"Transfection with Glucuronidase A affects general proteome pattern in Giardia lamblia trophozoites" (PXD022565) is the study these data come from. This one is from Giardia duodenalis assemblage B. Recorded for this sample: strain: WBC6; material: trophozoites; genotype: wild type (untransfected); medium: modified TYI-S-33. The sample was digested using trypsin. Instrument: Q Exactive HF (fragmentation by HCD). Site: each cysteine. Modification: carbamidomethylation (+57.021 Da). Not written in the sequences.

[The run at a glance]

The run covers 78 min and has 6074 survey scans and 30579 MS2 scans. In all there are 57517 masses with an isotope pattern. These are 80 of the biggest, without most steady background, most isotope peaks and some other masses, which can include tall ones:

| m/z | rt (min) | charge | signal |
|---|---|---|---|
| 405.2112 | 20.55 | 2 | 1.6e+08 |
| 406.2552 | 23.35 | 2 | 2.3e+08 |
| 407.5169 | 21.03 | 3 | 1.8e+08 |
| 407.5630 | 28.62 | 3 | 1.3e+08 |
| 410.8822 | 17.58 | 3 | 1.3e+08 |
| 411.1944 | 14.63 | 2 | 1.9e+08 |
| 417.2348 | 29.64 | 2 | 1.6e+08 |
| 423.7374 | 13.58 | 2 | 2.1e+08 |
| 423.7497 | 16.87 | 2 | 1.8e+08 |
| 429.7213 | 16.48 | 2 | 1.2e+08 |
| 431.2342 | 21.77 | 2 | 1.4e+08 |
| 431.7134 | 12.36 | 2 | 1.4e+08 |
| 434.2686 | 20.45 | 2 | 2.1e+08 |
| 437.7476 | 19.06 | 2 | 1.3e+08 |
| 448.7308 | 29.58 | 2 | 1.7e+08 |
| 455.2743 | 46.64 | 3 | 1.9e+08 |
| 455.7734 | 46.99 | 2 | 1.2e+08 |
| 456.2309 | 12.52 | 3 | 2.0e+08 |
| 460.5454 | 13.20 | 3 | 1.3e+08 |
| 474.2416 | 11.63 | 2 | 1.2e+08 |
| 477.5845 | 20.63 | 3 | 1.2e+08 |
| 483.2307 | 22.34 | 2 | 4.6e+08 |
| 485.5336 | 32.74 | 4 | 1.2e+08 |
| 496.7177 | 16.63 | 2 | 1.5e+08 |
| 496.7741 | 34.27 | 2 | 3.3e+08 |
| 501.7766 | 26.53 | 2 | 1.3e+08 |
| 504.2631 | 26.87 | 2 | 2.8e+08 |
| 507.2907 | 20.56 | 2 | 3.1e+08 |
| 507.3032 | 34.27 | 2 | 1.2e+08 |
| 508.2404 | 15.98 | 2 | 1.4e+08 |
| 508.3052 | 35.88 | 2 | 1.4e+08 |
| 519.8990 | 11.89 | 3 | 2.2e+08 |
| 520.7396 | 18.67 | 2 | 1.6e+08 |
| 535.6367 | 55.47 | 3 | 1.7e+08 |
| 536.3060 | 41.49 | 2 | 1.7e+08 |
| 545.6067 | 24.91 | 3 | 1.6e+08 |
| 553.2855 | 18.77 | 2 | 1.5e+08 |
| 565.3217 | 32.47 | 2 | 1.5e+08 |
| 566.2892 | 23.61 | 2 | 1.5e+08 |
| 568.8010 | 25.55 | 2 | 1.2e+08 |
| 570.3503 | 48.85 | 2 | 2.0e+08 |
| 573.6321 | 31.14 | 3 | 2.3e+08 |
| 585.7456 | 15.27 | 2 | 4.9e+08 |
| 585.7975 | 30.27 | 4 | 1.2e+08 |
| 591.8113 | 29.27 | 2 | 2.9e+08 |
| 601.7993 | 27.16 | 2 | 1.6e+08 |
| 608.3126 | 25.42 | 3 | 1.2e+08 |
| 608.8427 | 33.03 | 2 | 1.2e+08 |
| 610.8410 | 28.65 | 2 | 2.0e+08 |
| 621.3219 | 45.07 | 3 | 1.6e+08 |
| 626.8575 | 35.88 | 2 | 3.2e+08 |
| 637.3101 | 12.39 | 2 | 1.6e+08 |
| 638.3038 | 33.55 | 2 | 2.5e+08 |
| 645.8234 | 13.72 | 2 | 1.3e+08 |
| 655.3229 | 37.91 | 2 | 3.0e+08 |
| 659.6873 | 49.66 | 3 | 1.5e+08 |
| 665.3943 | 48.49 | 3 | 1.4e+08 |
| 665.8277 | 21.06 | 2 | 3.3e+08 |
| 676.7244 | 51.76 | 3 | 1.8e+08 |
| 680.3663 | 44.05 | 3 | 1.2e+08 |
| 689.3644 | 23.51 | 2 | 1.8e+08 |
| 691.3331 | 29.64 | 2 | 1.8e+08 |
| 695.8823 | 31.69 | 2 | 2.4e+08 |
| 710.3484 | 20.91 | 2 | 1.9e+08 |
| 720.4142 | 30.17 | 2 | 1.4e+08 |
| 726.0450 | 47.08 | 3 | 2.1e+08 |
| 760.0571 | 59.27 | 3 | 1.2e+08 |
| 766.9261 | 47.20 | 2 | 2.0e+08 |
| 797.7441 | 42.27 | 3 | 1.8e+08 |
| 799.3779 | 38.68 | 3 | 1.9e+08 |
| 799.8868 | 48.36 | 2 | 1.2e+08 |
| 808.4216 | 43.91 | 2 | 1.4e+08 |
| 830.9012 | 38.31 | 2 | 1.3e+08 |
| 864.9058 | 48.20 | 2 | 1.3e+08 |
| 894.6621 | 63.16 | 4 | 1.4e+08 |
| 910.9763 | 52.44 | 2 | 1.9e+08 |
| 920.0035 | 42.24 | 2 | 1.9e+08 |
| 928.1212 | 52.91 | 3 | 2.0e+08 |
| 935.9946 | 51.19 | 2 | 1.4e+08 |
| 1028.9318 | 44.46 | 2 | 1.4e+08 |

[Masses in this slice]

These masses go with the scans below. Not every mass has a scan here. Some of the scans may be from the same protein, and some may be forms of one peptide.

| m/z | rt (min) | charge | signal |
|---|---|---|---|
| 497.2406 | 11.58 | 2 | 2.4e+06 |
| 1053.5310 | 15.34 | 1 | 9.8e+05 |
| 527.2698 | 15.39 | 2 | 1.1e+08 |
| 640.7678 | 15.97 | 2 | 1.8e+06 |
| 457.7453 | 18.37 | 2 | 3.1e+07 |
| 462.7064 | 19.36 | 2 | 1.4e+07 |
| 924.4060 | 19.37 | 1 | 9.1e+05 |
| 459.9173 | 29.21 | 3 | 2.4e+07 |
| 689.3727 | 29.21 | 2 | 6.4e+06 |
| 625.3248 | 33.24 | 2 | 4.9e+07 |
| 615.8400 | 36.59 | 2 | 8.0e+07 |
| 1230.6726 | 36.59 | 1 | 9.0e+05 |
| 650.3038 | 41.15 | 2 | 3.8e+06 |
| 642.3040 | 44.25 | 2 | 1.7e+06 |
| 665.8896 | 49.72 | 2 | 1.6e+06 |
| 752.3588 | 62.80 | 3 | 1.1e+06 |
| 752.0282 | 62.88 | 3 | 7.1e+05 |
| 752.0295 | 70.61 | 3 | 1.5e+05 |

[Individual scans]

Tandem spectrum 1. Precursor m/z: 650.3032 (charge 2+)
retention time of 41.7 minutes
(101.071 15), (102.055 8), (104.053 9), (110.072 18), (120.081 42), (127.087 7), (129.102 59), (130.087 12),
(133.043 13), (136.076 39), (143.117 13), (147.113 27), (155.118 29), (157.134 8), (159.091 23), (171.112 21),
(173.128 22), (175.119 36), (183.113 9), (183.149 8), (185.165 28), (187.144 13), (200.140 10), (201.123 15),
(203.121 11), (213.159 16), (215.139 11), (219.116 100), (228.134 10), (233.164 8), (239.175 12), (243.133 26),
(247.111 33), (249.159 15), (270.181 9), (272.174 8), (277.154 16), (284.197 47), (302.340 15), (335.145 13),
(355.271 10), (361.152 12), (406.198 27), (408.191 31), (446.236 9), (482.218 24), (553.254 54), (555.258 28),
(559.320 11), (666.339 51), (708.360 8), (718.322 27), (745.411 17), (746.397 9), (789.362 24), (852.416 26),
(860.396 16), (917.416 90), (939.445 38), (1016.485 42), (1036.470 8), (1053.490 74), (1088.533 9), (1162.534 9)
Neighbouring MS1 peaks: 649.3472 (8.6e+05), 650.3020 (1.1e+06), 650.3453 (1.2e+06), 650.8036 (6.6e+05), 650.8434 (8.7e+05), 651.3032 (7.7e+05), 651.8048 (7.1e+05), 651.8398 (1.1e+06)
Matches:
  M(+15.99)VNSWLAFCR (99%)
Fragment ions:
y1 175.119
y2 335.145
y3 482.218
y4 553.254
y5 666.339
y6 852.416
y7 939.445
y8 1053.490
b2 247.111
b3 361.152
y8-NH3 1036.470
b2-CH4SO 183.113
a2 219.116
imm. M 104.053
imm. F 120.081
imm. C(cam) 133.043
imm. W 159.091
Likely co-fragmented peptide: LGIVGAAYFCTK, charge 2, m/z 650.34; its peaks: y1 147.113, b2 171.112, b3 284.197, y3 408.191, y4 555.258, y5 718.322, y6 789.362, y7 860.396, y8 917.416, y9 1016.485

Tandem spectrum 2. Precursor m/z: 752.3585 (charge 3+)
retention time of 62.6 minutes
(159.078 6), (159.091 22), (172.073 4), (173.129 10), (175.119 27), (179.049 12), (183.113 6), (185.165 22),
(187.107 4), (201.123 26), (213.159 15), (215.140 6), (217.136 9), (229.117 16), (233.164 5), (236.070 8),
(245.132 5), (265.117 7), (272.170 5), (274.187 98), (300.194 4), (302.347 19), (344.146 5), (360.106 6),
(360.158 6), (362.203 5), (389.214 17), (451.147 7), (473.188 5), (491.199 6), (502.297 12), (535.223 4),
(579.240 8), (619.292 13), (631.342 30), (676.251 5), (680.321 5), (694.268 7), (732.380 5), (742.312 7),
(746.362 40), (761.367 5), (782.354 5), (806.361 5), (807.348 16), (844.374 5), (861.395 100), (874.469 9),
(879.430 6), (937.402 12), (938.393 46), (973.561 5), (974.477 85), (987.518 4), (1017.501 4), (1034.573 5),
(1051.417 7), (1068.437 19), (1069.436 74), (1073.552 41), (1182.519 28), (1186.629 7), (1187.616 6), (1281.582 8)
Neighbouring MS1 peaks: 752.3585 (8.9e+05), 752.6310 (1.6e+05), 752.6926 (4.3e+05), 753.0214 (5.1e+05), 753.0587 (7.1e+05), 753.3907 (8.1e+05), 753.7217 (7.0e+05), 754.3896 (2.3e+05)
Matches:
  N(+0.98)GDYKDLMMIVLDDEIDVR (95%)
Fragment ions:
y1 175.119
y2 274.187
y3 389.214
y4 502.297
y5 631.342
y6 746.362
y7 861.395
y8 974.477
y9 1073.552
y10 1186.629
b4 451.147
b5 579.240
b6 694.268
b7 807.348
b8 938.393
b9 1069.436
b9^2 535.223
b10 1182.519
b11 1281.582
y7-NH3 844.374
b6-H2O 676.251
b9-H2O 1051.417
int. IV-CO 185.165
int. DL-CO 201.123
int. IV 213.159
int. LM-CO 217.136
int. DL 229.117
int. LM 245.132
int. LDD 344.146
int. DDE 360.106
int. DLM 360.158
int. LDDE 473.188
int. DLMM 491.199

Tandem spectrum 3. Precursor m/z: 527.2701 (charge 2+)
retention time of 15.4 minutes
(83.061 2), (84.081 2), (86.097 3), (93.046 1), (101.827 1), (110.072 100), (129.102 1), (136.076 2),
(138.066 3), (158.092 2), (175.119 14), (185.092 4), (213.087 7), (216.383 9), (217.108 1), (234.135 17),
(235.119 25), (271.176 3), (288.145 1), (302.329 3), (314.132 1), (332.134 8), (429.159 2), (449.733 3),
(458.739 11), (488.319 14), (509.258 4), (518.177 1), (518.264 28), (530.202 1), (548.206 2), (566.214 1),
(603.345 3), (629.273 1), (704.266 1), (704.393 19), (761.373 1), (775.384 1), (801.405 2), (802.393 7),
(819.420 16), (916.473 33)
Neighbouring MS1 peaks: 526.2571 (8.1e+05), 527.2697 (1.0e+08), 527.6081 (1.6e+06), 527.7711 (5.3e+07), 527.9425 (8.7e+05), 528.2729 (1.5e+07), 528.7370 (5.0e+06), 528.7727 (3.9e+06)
Matches:
  HPDTDTVIR (99%)
Fragment ions:
y1 175.119
y4 488.319
y5 603.345
y6 704.393
y7 819.420
y8 916.473
y8^2 458.739
b2 235.119
b5 566.214
y1-NH3 158.092
y2-NH3 271.176
y7-H2O 801.405
y7-NH3 802.393
y8-H2O^2 449.733
b2-H2O 217.108
b3-H2O 332.134
b5-H2O 548.206
precursor-H2O^2 518.264
int. PD-CO 185.092
int. PD 213.087
int. PDT 314.132
int. PDTD 429.159
int. PDTDTV 629.273
imm. L/I 86.097
imm. H 110.072

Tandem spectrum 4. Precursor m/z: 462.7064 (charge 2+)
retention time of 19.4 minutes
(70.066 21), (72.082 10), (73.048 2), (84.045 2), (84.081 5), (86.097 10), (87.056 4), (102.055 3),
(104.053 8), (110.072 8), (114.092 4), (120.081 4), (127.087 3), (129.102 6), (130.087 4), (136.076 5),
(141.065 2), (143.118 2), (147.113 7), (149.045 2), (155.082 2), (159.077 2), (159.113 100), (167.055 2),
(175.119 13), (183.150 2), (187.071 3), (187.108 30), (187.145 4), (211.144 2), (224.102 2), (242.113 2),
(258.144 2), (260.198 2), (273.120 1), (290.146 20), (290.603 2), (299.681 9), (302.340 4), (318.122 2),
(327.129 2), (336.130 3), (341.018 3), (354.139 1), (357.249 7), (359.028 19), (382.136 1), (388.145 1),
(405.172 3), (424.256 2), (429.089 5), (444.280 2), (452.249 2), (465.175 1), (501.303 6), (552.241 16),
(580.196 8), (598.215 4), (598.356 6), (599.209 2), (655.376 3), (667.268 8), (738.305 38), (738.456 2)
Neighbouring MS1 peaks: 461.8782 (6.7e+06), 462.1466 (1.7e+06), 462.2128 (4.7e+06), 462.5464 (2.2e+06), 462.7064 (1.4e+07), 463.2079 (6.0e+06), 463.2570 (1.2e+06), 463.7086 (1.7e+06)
Matches:
  SVADFDDR (99%)
Fragment ions:
y1 175.119
y2 290.146
y3 405.172
y4 552.241
y5 667.268
y6 738.305
b2 187.108
b3 258.144
y2-NH3 273.120
y3-NH3 388.145
a2 159.113
int. AD-CO 159.077
int. AD 187.071
imm. V 72.082
imm. F 120.081
Likely co-fragmented peptide: ESHEDMGPGSPLK, charge 3, m/z 461.88; its peaks: y1 147.113, y2 260.198, b3 354.139, y3 357.249, y4 444.280, y5 501.303, y6 598.356, y7 655.376

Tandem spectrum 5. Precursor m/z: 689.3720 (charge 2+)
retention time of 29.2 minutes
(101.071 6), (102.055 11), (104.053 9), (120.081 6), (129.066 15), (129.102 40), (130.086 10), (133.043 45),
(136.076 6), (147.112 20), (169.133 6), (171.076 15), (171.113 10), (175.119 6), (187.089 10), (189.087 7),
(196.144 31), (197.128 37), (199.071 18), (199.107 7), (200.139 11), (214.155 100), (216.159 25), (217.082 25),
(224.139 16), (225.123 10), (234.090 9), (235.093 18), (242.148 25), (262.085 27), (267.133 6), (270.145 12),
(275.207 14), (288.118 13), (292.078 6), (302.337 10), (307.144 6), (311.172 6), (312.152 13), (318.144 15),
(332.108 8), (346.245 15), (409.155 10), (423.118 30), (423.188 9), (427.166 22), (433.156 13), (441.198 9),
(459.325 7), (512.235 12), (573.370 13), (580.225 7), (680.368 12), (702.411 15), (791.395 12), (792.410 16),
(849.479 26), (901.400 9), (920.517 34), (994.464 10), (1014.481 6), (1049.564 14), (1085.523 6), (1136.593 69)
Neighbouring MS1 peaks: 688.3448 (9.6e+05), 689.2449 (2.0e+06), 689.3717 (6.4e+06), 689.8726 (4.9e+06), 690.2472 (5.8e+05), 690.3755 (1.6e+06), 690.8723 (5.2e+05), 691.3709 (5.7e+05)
Matches:
  QISEAFENLAKK (50%)
  QISEAFENIAKK (50%)
The I/L forms fit the peaks equally well.
Fragment ions under the best match:
y1 147.112
y2 275.207
y3 346.245
y4 459.325
y5 573.370
y6 702.411
y7 849.479
y8 920.517
y9 1049.564
y10 1136.593
b2 242.148
y1-H2O 129.102
y1-NH3 130.086
b2-H2O 224.139
b2-NH3 225.123
b3-H2O 311.172
b3-NH3 312.152
b4-NH3 441.198
b5-NH3 512.235
b8-H2O 901.400
b9-H2O 1014.481
b10-H2O 1085.523
a1 101.071
a2 214.155
precursor-H2O^2 680.368
int. SE-CO 189.087
int. SE-H2O 199.071
int. AK 200.139
int. SE 217.082
int. SEA 288.118
imm. E 102.055
imm. F 120.081

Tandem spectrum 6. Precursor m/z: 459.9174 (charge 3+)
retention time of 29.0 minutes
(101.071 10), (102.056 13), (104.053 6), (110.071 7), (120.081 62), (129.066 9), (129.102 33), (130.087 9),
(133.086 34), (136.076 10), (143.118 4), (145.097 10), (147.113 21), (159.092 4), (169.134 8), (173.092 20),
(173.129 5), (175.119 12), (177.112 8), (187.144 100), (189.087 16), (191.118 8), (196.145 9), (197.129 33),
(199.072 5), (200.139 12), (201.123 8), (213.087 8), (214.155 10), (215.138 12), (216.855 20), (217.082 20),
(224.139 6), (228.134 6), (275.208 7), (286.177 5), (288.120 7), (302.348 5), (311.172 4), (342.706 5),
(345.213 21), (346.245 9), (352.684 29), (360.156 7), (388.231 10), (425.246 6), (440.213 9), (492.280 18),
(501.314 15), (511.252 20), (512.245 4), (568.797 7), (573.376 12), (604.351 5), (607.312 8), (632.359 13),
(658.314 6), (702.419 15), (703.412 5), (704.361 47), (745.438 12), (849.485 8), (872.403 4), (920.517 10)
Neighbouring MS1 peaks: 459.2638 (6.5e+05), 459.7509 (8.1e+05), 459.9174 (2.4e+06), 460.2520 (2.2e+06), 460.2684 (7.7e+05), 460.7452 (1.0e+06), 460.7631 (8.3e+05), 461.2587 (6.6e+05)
Matches:
  QISEAFENLAKK (50%)
  QISEAFENIAKK (50%)
The I/L forms fit the peaks equally well.
Fragment ions under the best match:
y1 147.113
y2 275.208
y3 346.245
y5 573.376
y6 702.419
y7 849.485
y7^2 425.246
y8 920.517
y10^2 568.797
y1-H2O 129.102
y1-NH3 130.087
y6-H2O^2 342.706
b2-H2O 224.139
b3-H2O 311.172
b4-H2O 440.213
b5-H2O 511.252
b6-H2O 658.314
b11-H2O^2 607.312
a1 101.071
a2 214.155
int. SEA 288.120
imm. E 102.056
imm. F 120.081

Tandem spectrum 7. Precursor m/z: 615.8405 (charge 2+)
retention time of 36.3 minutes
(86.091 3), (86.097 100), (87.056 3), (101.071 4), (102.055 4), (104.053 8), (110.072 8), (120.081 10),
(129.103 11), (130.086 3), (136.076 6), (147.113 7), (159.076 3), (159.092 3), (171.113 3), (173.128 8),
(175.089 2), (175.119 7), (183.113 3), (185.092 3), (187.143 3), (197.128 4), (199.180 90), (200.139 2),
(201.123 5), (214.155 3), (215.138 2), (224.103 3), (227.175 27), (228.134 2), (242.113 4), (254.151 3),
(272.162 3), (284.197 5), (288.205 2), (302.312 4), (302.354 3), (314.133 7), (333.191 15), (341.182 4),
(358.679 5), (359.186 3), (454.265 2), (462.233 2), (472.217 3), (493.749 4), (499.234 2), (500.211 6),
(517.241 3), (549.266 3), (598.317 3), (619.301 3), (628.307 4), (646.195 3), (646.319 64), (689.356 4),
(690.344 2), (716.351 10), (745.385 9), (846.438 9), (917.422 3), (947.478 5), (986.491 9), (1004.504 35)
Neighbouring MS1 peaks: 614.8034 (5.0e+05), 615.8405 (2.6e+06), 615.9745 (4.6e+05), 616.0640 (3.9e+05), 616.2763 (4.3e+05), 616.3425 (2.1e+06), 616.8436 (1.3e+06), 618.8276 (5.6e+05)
Matches:
  LLGTTVPSEWK (99%)
Fragment ions:
y1 147.113
y2 333.191
y3 462.233
y4 549.266
y5 646.319
y6 745.385
y7 846.438
y8 947.478
y9 1004.504
b2 227.175
b3 284.197
y1-H2O 129.103
y1-NH3 130.086
y5-H2O 628.307
y9-H2O 986.491
y9-H2O^2 493.749
a2 199.180
int. GT 159.076
int. LG 171.113
int. TV-CO 173.128
int. TV-H2O 183.113
int. PS 185.092
int. VP 197.128
int. TV 201.123
int. LGT-H2O 254.151
int. LGT 272.162
int. PSE 314.133
int. PSEW 500.211
imm. L/I 86.097
imm. E 102.055
imm. W 159.092

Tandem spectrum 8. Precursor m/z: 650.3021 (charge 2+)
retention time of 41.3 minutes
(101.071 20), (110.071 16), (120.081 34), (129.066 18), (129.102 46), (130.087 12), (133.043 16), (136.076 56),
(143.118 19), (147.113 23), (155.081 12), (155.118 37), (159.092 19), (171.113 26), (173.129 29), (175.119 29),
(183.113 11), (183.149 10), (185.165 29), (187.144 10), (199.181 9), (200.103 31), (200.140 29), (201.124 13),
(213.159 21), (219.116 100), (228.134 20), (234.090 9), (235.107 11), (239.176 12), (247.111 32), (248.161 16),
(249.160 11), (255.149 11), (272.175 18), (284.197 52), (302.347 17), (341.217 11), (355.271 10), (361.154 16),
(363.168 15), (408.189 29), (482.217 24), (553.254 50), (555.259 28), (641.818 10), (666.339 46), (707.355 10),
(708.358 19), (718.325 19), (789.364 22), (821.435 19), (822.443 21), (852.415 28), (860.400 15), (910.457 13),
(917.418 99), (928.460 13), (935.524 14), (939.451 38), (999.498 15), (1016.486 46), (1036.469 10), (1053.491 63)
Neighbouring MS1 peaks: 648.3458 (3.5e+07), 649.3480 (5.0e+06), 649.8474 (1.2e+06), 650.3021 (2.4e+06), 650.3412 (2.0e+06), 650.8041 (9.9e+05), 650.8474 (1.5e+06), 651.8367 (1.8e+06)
The same precursor as scan 1 and at about the same time. Shared peaks include scan 1's b3, y1, y3, y4, y5, y6, y7 and y8.
Matches:
  M(+15.99)VNSWLAFCR (99%)
Fragment ions:
y1 175.119
y3 482.217
y4 553.254
y5 666.339
y6 852.415
y7 939.451
y8 1053.491
b2 247.111
b3 361.154
y8-NH3 1036.469
b2-CH4SO 183.113
a2 219.116
imm. F 120.081
imm. C(cam) 133.043
imm. W 159.092
Likely co-fragmented peptide: LGIVGAAYFCTK, charge 2, m/z 650.34; its peaks: y1 147.113, b2 171.113, y2 248.161, b3 284.197, y3 408.189, y4 555.259, y5 718.325, y6 789.364, y7 860.400, y8 917.418, y9 1016.486

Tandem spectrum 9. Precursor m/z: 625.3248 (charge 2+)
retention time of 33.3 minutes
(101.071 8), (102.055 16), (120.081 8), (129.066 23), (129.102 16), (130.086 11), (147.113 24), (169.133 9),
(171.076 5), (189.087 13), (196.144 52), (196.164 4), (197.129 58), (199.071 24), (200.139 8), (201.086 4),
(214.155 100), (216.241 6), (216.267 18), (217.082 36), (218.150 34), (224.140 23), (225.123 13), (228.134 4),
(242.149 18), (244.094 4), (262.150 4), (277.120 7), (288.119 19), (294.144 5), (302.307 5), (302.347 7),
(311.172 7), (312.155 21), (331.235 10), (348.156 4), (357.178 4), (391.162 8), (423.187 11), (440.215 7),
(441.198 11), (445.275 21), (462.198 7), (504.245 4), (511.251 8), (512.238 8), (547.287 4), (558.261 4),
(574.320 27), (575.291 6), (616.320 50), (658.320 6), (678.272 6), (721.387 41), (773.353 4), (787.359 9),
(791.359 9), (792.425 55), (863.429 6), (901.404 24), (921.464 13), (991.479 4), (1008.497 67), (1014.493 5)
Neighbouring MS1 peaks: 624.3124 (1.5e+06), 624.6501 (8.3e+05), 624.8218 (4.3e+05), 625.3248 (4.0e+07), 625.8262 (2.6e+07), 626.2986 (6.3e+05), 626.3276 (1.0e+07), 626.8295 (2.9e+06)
Matches:
  QISEAFENLAK (50%)
  QISEAFENIAK (50%)
The I/L forms fit the peaks equally well.
Fragment ions under the best match:
y1 147.113
y2 218.150
y3 331.235
y4 445.275
y5 574.320
y6 721.387
y7 792.425
y8 921.464
y9 1008.497
b2 242.149
y1-H2O 129.102
y1-NH3 130.086
y2-H2O 200.139
y9-NH3 991.479
b2-H2O 224.140
b2-NH3 225.123
b3-H2O 311.172
b3-NH3 312.155
b4-H2O 440.215
b4-NH3 441.198
b5-H2O 511.251
b5-NH3 512.238
b6-H2O 658.320
b7-H2O 787.359
b8-H2O 901.404
b9-H2O 1014.493
a1 101.071
a2 214.155
precursor-H2O^2 616.320
int. SE-CO 189.087
int. SE-H2O 199.071
int. EA 201.086
int. SE 217.082
int. NL 228.134
int. EN 244.094
int. FE 277.120
int. SEA 288.119
int. EAF 348.156
int. ENL 357.178
int. FEN 391.162
int. AFEN 462.198
int. FENL 504.245
imm. E 102.055
imm. F 120.081

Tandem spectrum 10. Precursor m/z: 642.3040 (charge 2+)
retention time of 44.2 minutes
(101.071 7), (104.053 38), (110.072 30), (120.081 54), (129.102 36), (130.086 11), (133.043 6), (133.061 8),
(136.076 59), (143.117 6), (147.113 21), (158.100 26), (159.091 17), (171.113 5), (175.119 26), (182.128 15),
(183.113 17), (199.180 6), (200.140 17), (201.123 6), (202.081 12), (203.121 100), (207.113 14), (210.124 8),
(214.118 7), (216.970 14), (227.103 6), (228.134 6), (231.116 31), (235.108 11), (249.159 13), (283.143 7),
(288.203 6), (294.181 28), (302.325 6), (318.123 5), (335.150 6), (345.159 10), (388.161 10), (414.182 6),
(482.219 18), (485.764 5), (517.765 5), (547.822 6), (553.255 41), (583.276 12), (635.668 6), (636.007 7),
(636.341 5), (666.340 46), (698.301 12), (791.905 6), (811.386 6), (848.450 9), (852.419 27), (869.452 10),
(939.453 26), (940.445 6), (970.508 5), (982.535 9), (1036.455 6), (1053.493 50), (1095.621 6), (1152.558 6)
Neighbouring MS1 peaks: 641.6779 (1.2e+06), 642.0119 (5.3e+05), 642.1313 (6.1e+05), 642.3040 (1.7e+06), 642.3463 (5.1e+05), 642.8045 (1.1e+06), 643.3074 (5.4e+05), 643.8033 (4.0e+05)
Compared with scan 8, the neutral mass is about 16.00 Da lighter. The peaks in common include scan 8's y1, y3, y4, y5, y6, y7 and y8. Moved by the same mass: scan 8's b2 to 231.116, b3 to 345.159.
Matches:
  MVNSWLAFCR (99%)
Fragment ions:
y1 175.119
y2 335.150
y3 482.219
y4 553.255
y5 666.340
y6 852.419
y7 939.453
y8 1053.493
y9 1152.558
b2 231.116
b3 345.159
y2-NH3 318.123
b4-H2O 414.182
a2 203.121
int. NS 202.081
int. VN 214.118
int. NSW 388.161
imm. M 104.053
imm. F 120.081
imm. C(cam) 133.043
imm. W 159.091

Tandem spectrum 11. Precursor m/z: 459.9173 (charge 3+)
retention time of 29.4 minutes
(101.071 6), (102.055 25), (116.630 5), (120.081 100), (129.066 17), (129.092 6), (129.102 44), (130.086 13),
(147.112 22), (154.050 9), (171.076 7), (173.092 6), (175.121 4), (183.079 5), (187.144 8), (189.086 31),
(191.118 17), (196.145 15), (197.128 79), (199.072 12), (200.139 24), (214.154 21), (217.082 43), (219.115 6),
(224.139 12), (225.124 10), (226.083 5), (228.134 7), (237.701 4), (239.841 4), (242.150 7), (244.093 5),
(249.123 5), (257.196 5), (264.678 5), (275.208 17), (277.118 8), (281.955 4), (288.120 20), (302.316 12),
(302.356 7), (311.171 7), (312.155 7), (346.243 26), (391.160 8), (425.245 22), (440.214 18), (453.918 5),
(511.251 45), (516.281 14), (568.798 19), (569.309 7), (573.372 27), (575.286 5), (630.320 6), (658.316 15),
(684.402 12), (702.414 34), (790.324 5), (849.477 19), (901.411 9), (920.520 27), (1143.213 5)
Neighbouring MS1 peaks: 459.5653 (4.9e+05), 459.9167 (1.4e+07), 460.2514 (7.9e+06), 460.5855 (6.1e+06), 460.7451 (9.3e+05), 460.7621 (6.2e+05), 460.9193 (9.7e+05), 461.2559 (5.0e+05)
Matches:
  QISEAFENLAKK (50%)
  QISEAFENIAKK (50%)
The I/L forms fit the peaks equally well.
Fragment ions under the best match:
y1 147.112
y2 275.208
y3 346.243
y5 573.372
y6 702.414
y7 849.477
y7^2 425.245
y8 920.520
y10^2 568.798
b2 242.150
y1-H2O 129.102
y1-NH3 130.086
y2-H2O 257.196
y6-H2O 684.402
y9-H2O^2 516.281
b2-H2O 224.139
b2-NH3 225.124
b3-H2O 311.171
b3-NH3 312.155
b4-H2O 440.214
b5-H2O 511.251
b6-H2O 658.316
b8-H2O 901.411
a1 101.071
a2 214.154
precursor-H2O^3 453.918
int. SE-CO 189.086
int. SE-H2O 199.072
int. AK 200.139
int. SE 217.082
int. EN-H2O 226.083
int. NL 228.134
int. EN 244.093
int. FE-CO 249.123
int. FE 277.118
int. SEA 288.120
int. FEN 391.160
imm. E 102.055
imm. F 120.081

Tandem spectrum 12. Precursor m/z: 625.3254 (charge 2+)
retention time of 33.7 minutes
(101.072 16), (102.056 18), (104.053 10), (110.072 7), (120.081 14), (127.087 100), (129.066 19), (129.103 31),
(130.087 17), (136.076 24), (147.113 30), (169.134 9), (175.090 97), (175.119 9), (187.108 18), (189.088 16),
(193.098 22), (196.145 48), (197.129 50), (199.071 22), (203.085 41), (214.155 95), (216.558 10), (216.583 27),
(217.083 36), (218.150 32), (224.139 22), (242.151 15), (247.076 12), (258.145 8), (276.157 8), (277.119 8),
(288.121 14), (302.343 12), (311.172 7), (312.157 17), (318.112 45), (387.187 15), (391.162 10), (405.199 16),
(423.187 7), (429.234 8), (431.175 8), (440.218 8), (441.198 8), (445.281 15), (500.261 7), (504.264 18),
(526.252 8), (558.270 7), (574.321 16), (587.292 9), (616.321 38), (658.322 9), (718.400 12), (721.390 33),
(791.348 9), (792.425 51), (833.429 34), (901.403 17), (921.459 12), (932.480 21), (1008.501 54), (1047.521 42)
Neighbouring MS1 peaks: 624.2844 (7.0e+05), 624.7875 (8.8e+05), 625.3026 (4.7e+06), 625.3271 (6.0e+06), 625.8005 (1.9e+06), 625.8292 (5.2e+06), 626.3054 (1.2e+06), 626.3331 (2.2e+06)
Matches:
  QISEAFENLAK (50%)
  QISEAFENIAK (50%)
The I/L forms fit the peaks equally well.
Fragment ions under the best match:
y1 147.113
y2 218.150
y4 445.281
y5 574.321
y6 721.390
y7 792.425
y9 1008.501
b2 242.151
y1-H2O 129.103
y1-NH3 130.087
b2-H2O 224.139
b3-H2O 311.172
b3-NH3 312.157
b4-H2O 440.218
b4-NH3 441.198
b6-H2O 658.322
b8-H2O 901.403
a1 101.072
a2 214.155
precursor-H2O^2 616.321
int. SEA 288.121
int. FEN 391.162
imm. E 102.056
imm. F 120.081
Likely co-fragmented peptide: AMDVDTLVEEK, charge 2, m/z 625.30; its peaks: b2 203.085, y2 276.157, b3 318.112, y3 405.199, y4 504.264, y6 718.400, y7 833.429, y9 1047.521

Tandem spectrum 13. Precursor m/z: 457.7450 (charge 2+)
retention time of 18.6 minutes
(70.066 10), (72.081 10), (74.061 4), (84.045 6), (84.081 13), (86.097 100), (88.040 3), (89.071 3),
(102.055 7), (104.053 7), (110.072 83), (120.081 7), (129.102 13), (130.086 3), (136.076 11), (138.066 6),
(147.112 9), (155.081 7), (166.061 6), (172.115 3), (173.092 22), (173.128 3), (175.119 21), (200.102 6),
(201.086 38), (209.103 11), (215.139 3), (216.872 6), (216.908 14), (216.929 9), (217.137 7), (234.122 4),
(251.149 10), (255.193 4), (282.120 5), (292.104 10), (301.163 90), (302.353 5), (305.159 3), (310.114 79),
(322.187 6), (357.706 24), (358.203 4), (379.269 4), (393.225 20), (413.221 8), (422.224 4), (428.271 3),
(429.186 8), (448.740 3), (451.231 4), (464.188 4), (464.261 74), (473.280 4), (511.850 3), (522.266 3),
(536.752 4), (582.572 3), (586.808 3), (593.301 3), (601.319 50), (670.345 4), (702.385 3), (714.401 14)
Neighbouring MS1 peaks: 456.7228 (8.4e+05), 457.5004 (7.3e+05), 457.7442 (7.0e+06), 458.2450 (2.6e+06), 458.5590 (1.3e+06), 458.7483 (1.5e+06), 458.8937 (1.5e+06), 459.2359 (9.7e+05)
Matches:
  AEIHAAFR (99%)
Fragment ions:
y1 175.119
y2 322.187
y3 393.225
y4 464.261
y5 601.319
y5^2 301.163
y6 714.401
y6^2 357.706
y7^2 422.224
b2 201.086
b4 451.231
b5 522.266
b6 593.301
y2-NH3 305.159
y7-H2O^2 413.221
a2 173.092
precursor-H2O^2 448.740
int. HA 209.103
int. IH 251.149
imm. E-H2O 84.045
imm. L/I 86.097
imm. E 102.055
imm. H 110.072
imm. F 120.081

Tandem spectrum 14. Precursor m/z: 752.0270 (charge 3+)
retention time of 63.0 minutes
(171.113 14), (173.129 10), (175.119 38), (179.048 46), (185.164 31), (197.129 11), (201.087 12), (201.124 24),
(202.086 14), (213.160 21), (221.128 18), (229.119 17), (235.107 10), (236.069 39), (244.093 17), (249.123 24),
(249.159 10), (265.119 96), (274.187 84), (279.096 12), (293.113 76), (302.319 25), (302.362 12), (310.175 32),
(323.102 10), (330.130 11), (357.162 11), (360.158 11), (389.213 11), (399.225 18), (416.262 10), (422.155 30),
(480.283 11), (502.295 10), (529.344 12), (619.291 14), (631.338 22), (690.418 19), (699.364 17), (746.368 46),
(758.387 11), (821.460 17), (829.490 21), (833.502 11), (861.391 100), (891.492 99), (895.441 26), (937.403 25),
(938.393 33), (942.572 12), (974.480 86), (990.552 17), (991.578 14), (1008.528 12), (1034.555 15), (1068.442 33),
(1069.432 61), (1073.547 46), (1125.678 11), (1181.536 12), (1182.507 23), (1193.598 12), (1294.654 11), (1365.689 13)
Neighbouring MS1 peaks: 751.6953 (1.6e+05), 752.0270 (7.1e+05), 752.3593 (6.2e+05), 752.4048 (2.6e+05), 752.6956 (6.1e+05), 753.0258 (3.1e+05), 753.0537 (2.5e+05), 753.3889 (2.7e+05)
Relative to scan 2, this peptide measures about 0.99 Da lighter. Shared peaks include that scan's y2, y3, y4, y5, y6, y7, y8 and y9. Shifted by that mass: scan 2's b8 to 937.403, b9 to 1068.442, b10 to 1181.536.
Matches:
  NGDYKDLMMIVLDDEIDVR (99%)
Fragment ions:
y1 175.119
y2 274.187
y3 389.213
y4 502.295
y5 631.338
y6 746.368
y7 861.391
y8 974.480
y9 1073.547
b8 937.403
b9 1068.442
b10 1181.536
int. DLM 360.158

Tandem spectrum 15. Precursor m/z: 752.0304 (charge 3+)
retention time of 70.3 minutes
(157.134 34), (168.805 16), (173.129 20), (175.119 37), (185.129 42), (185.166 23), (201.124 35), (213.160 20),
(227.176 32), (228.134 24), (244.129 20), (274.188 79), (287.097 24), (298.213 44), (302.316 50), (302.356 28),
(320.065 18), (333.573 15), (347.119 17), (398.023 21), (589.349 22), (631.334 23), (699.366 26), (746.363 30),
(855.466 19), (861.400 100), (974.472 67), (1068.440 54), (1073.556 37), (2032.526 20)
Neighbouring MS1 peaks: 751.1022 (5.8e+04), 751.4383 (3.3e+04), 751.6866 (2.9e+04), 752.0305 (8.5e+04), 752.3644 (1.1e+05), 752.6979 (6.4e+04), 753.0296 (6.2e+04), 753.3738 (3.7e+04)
Same precursor as scan 14, but 7 min later. Recurring here: scan 14's b9, y1, y2, y5, y6, y7, y8 and y9.
Matches:
  NGDYKDLMMIVLDDEIDVR (99%)
Fragment ions:
y1 175.119
y2 274.188
y5 631.334
y6 746.363
y7 861.400
y8 974.472
y9 1073.556
b3 287.097
b9 1068.440
int. IV-CO 185.166
int. IV 213.160
int. KD 244.129

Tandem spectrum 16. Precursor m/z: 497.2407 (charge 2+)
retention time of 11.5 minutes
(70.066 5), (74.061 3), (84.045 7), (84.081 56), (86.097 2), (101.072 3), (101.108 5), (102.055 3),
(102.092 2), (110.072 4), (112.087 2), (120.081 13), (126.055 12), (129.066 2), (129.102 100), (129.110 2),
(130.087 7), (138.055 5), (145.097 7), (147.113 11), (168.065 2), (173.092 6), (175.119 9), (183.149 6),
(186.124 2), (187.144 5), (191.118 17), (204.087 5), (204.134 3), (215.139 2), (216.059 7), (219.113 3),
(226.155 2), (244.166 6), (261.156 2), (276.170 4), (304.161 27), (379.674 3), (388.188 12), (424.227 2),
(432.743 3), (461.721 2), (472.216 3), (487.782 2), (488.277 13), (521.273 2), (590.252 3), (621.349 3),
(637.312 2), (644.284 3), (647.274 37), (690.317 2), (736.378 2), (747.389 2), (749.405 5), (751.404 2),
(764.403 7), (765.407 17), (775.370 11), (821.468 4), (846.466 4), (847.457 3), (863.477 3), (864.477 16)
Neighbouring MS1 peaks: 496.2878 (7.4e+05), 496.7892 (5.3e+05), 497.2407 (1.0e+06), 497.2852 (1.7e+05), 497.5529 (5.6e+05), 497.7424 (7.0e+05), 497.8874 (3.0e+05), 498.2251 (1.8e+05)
Matches:
  AFKGGNDER (99%)
Fragment ions:
y1 175.119
y2 304.161
y5 590.252
y6 647.274
y7 775.370
y7^2 388.188
y8^2 461.721
b2 219.113
b7 690.317
y7-NH3^2 379.674
a2 191.118
imm. E-H2O 84.045
imm. K-NH3 84.081
imm. K 101.108
imm. E 102.055
imm. R-NH3 112.087
imm. F 120.081
Likely co-fragmented peptide: KVSRPYGGK, charge 2, m/z 496.29; its peaks: y1 147.113, y2 204.134, y3 261.156, y5 521.273, y7 764.403, y8 863.477

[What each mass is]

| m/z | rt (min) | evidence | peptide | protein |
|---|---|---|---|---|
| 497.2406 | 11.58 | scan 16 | AFKGGNDER | Alpha-7.2 giardin (A0A132NNN3) |
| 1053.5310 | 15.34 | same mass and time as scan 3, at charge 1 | HPDTDTVIR | Alpha-7.2 giardin (A0A132NNN3) |
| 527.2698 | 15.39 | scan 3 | HPDTDTVIR | Alpha-7.2 giardin (A0A132NNN3) |
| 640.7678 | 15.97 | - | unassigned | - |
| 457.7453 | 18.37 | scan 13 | AEIHAAFR | Alpha-7.2 giardin (A0A132NNN3) |
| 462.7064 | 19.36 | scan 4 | SVADFDDR | Alpha-7.2 giardin (A0A132NNN3) |
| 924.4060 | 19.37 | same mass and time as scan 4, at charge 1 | SVADFDDR | Alpha-7.2 giardin (A0A132NNN3) |
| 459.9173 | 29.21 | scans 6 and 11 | QISEAFENLAKK (I or L uncertain) | Alpha-7.2 giardin (A0A132NNN3) |
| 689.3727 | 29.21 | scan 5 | QISEAFENLAKK (I or L uncertain) | Alpha-7.2 giardin (A0A132NNN3) |
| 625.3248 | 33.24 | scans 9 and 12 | QISEAFENLAK (I or L uncertain) | Alpha-7.2 giardin (A0A132NNN3) |
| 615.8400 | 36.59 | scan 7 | LLGTTVPSEWK | Alpha-7.2 giardin (A0A132NNN3) |
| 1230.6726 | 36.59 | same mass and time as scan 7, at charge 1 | LLGTTVPSEWK | Alpha-7.2 giardin (A0A132NNN3) |
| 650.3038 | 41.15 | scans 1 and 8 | M(+15.99)VNSWLAFCR | Alpha-7.2 giardin (A0A132NNN3) |
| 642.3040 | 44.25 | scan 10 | MVNSWLAFCR | Alpha-7.2 giardin (A0A132NNN3) |
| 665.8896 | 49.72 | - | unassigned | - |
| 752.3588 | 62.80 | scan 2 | N(+0.98)GDYKDLMMIVLDDEIDVR | Alpha-7.2 giardin (A0A132NNN3) |
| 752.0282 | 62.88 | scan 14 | NGDYKDLMMIVLDDEIDVR | Alpha-7.2 giardin (A0A132NNN3) |
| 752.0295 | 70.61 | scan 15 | NGDYKDLMMIVLDDEIDVR | Alpha-7.2 giardin (A0A132NNN3) |

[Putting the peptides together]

- Scans 1, 2, 3, 4, 5, 6, 7, 8, 9, 10, 11, 12, 13, 14, 15 and 16: 9 peptides of Alpha-7.2 giardin (QR46_4330, A0A132NNN3). These scans cover residues 24-31, 34-41, 58-76, 83-91, 137-146 and 168-199 of its 295 residues.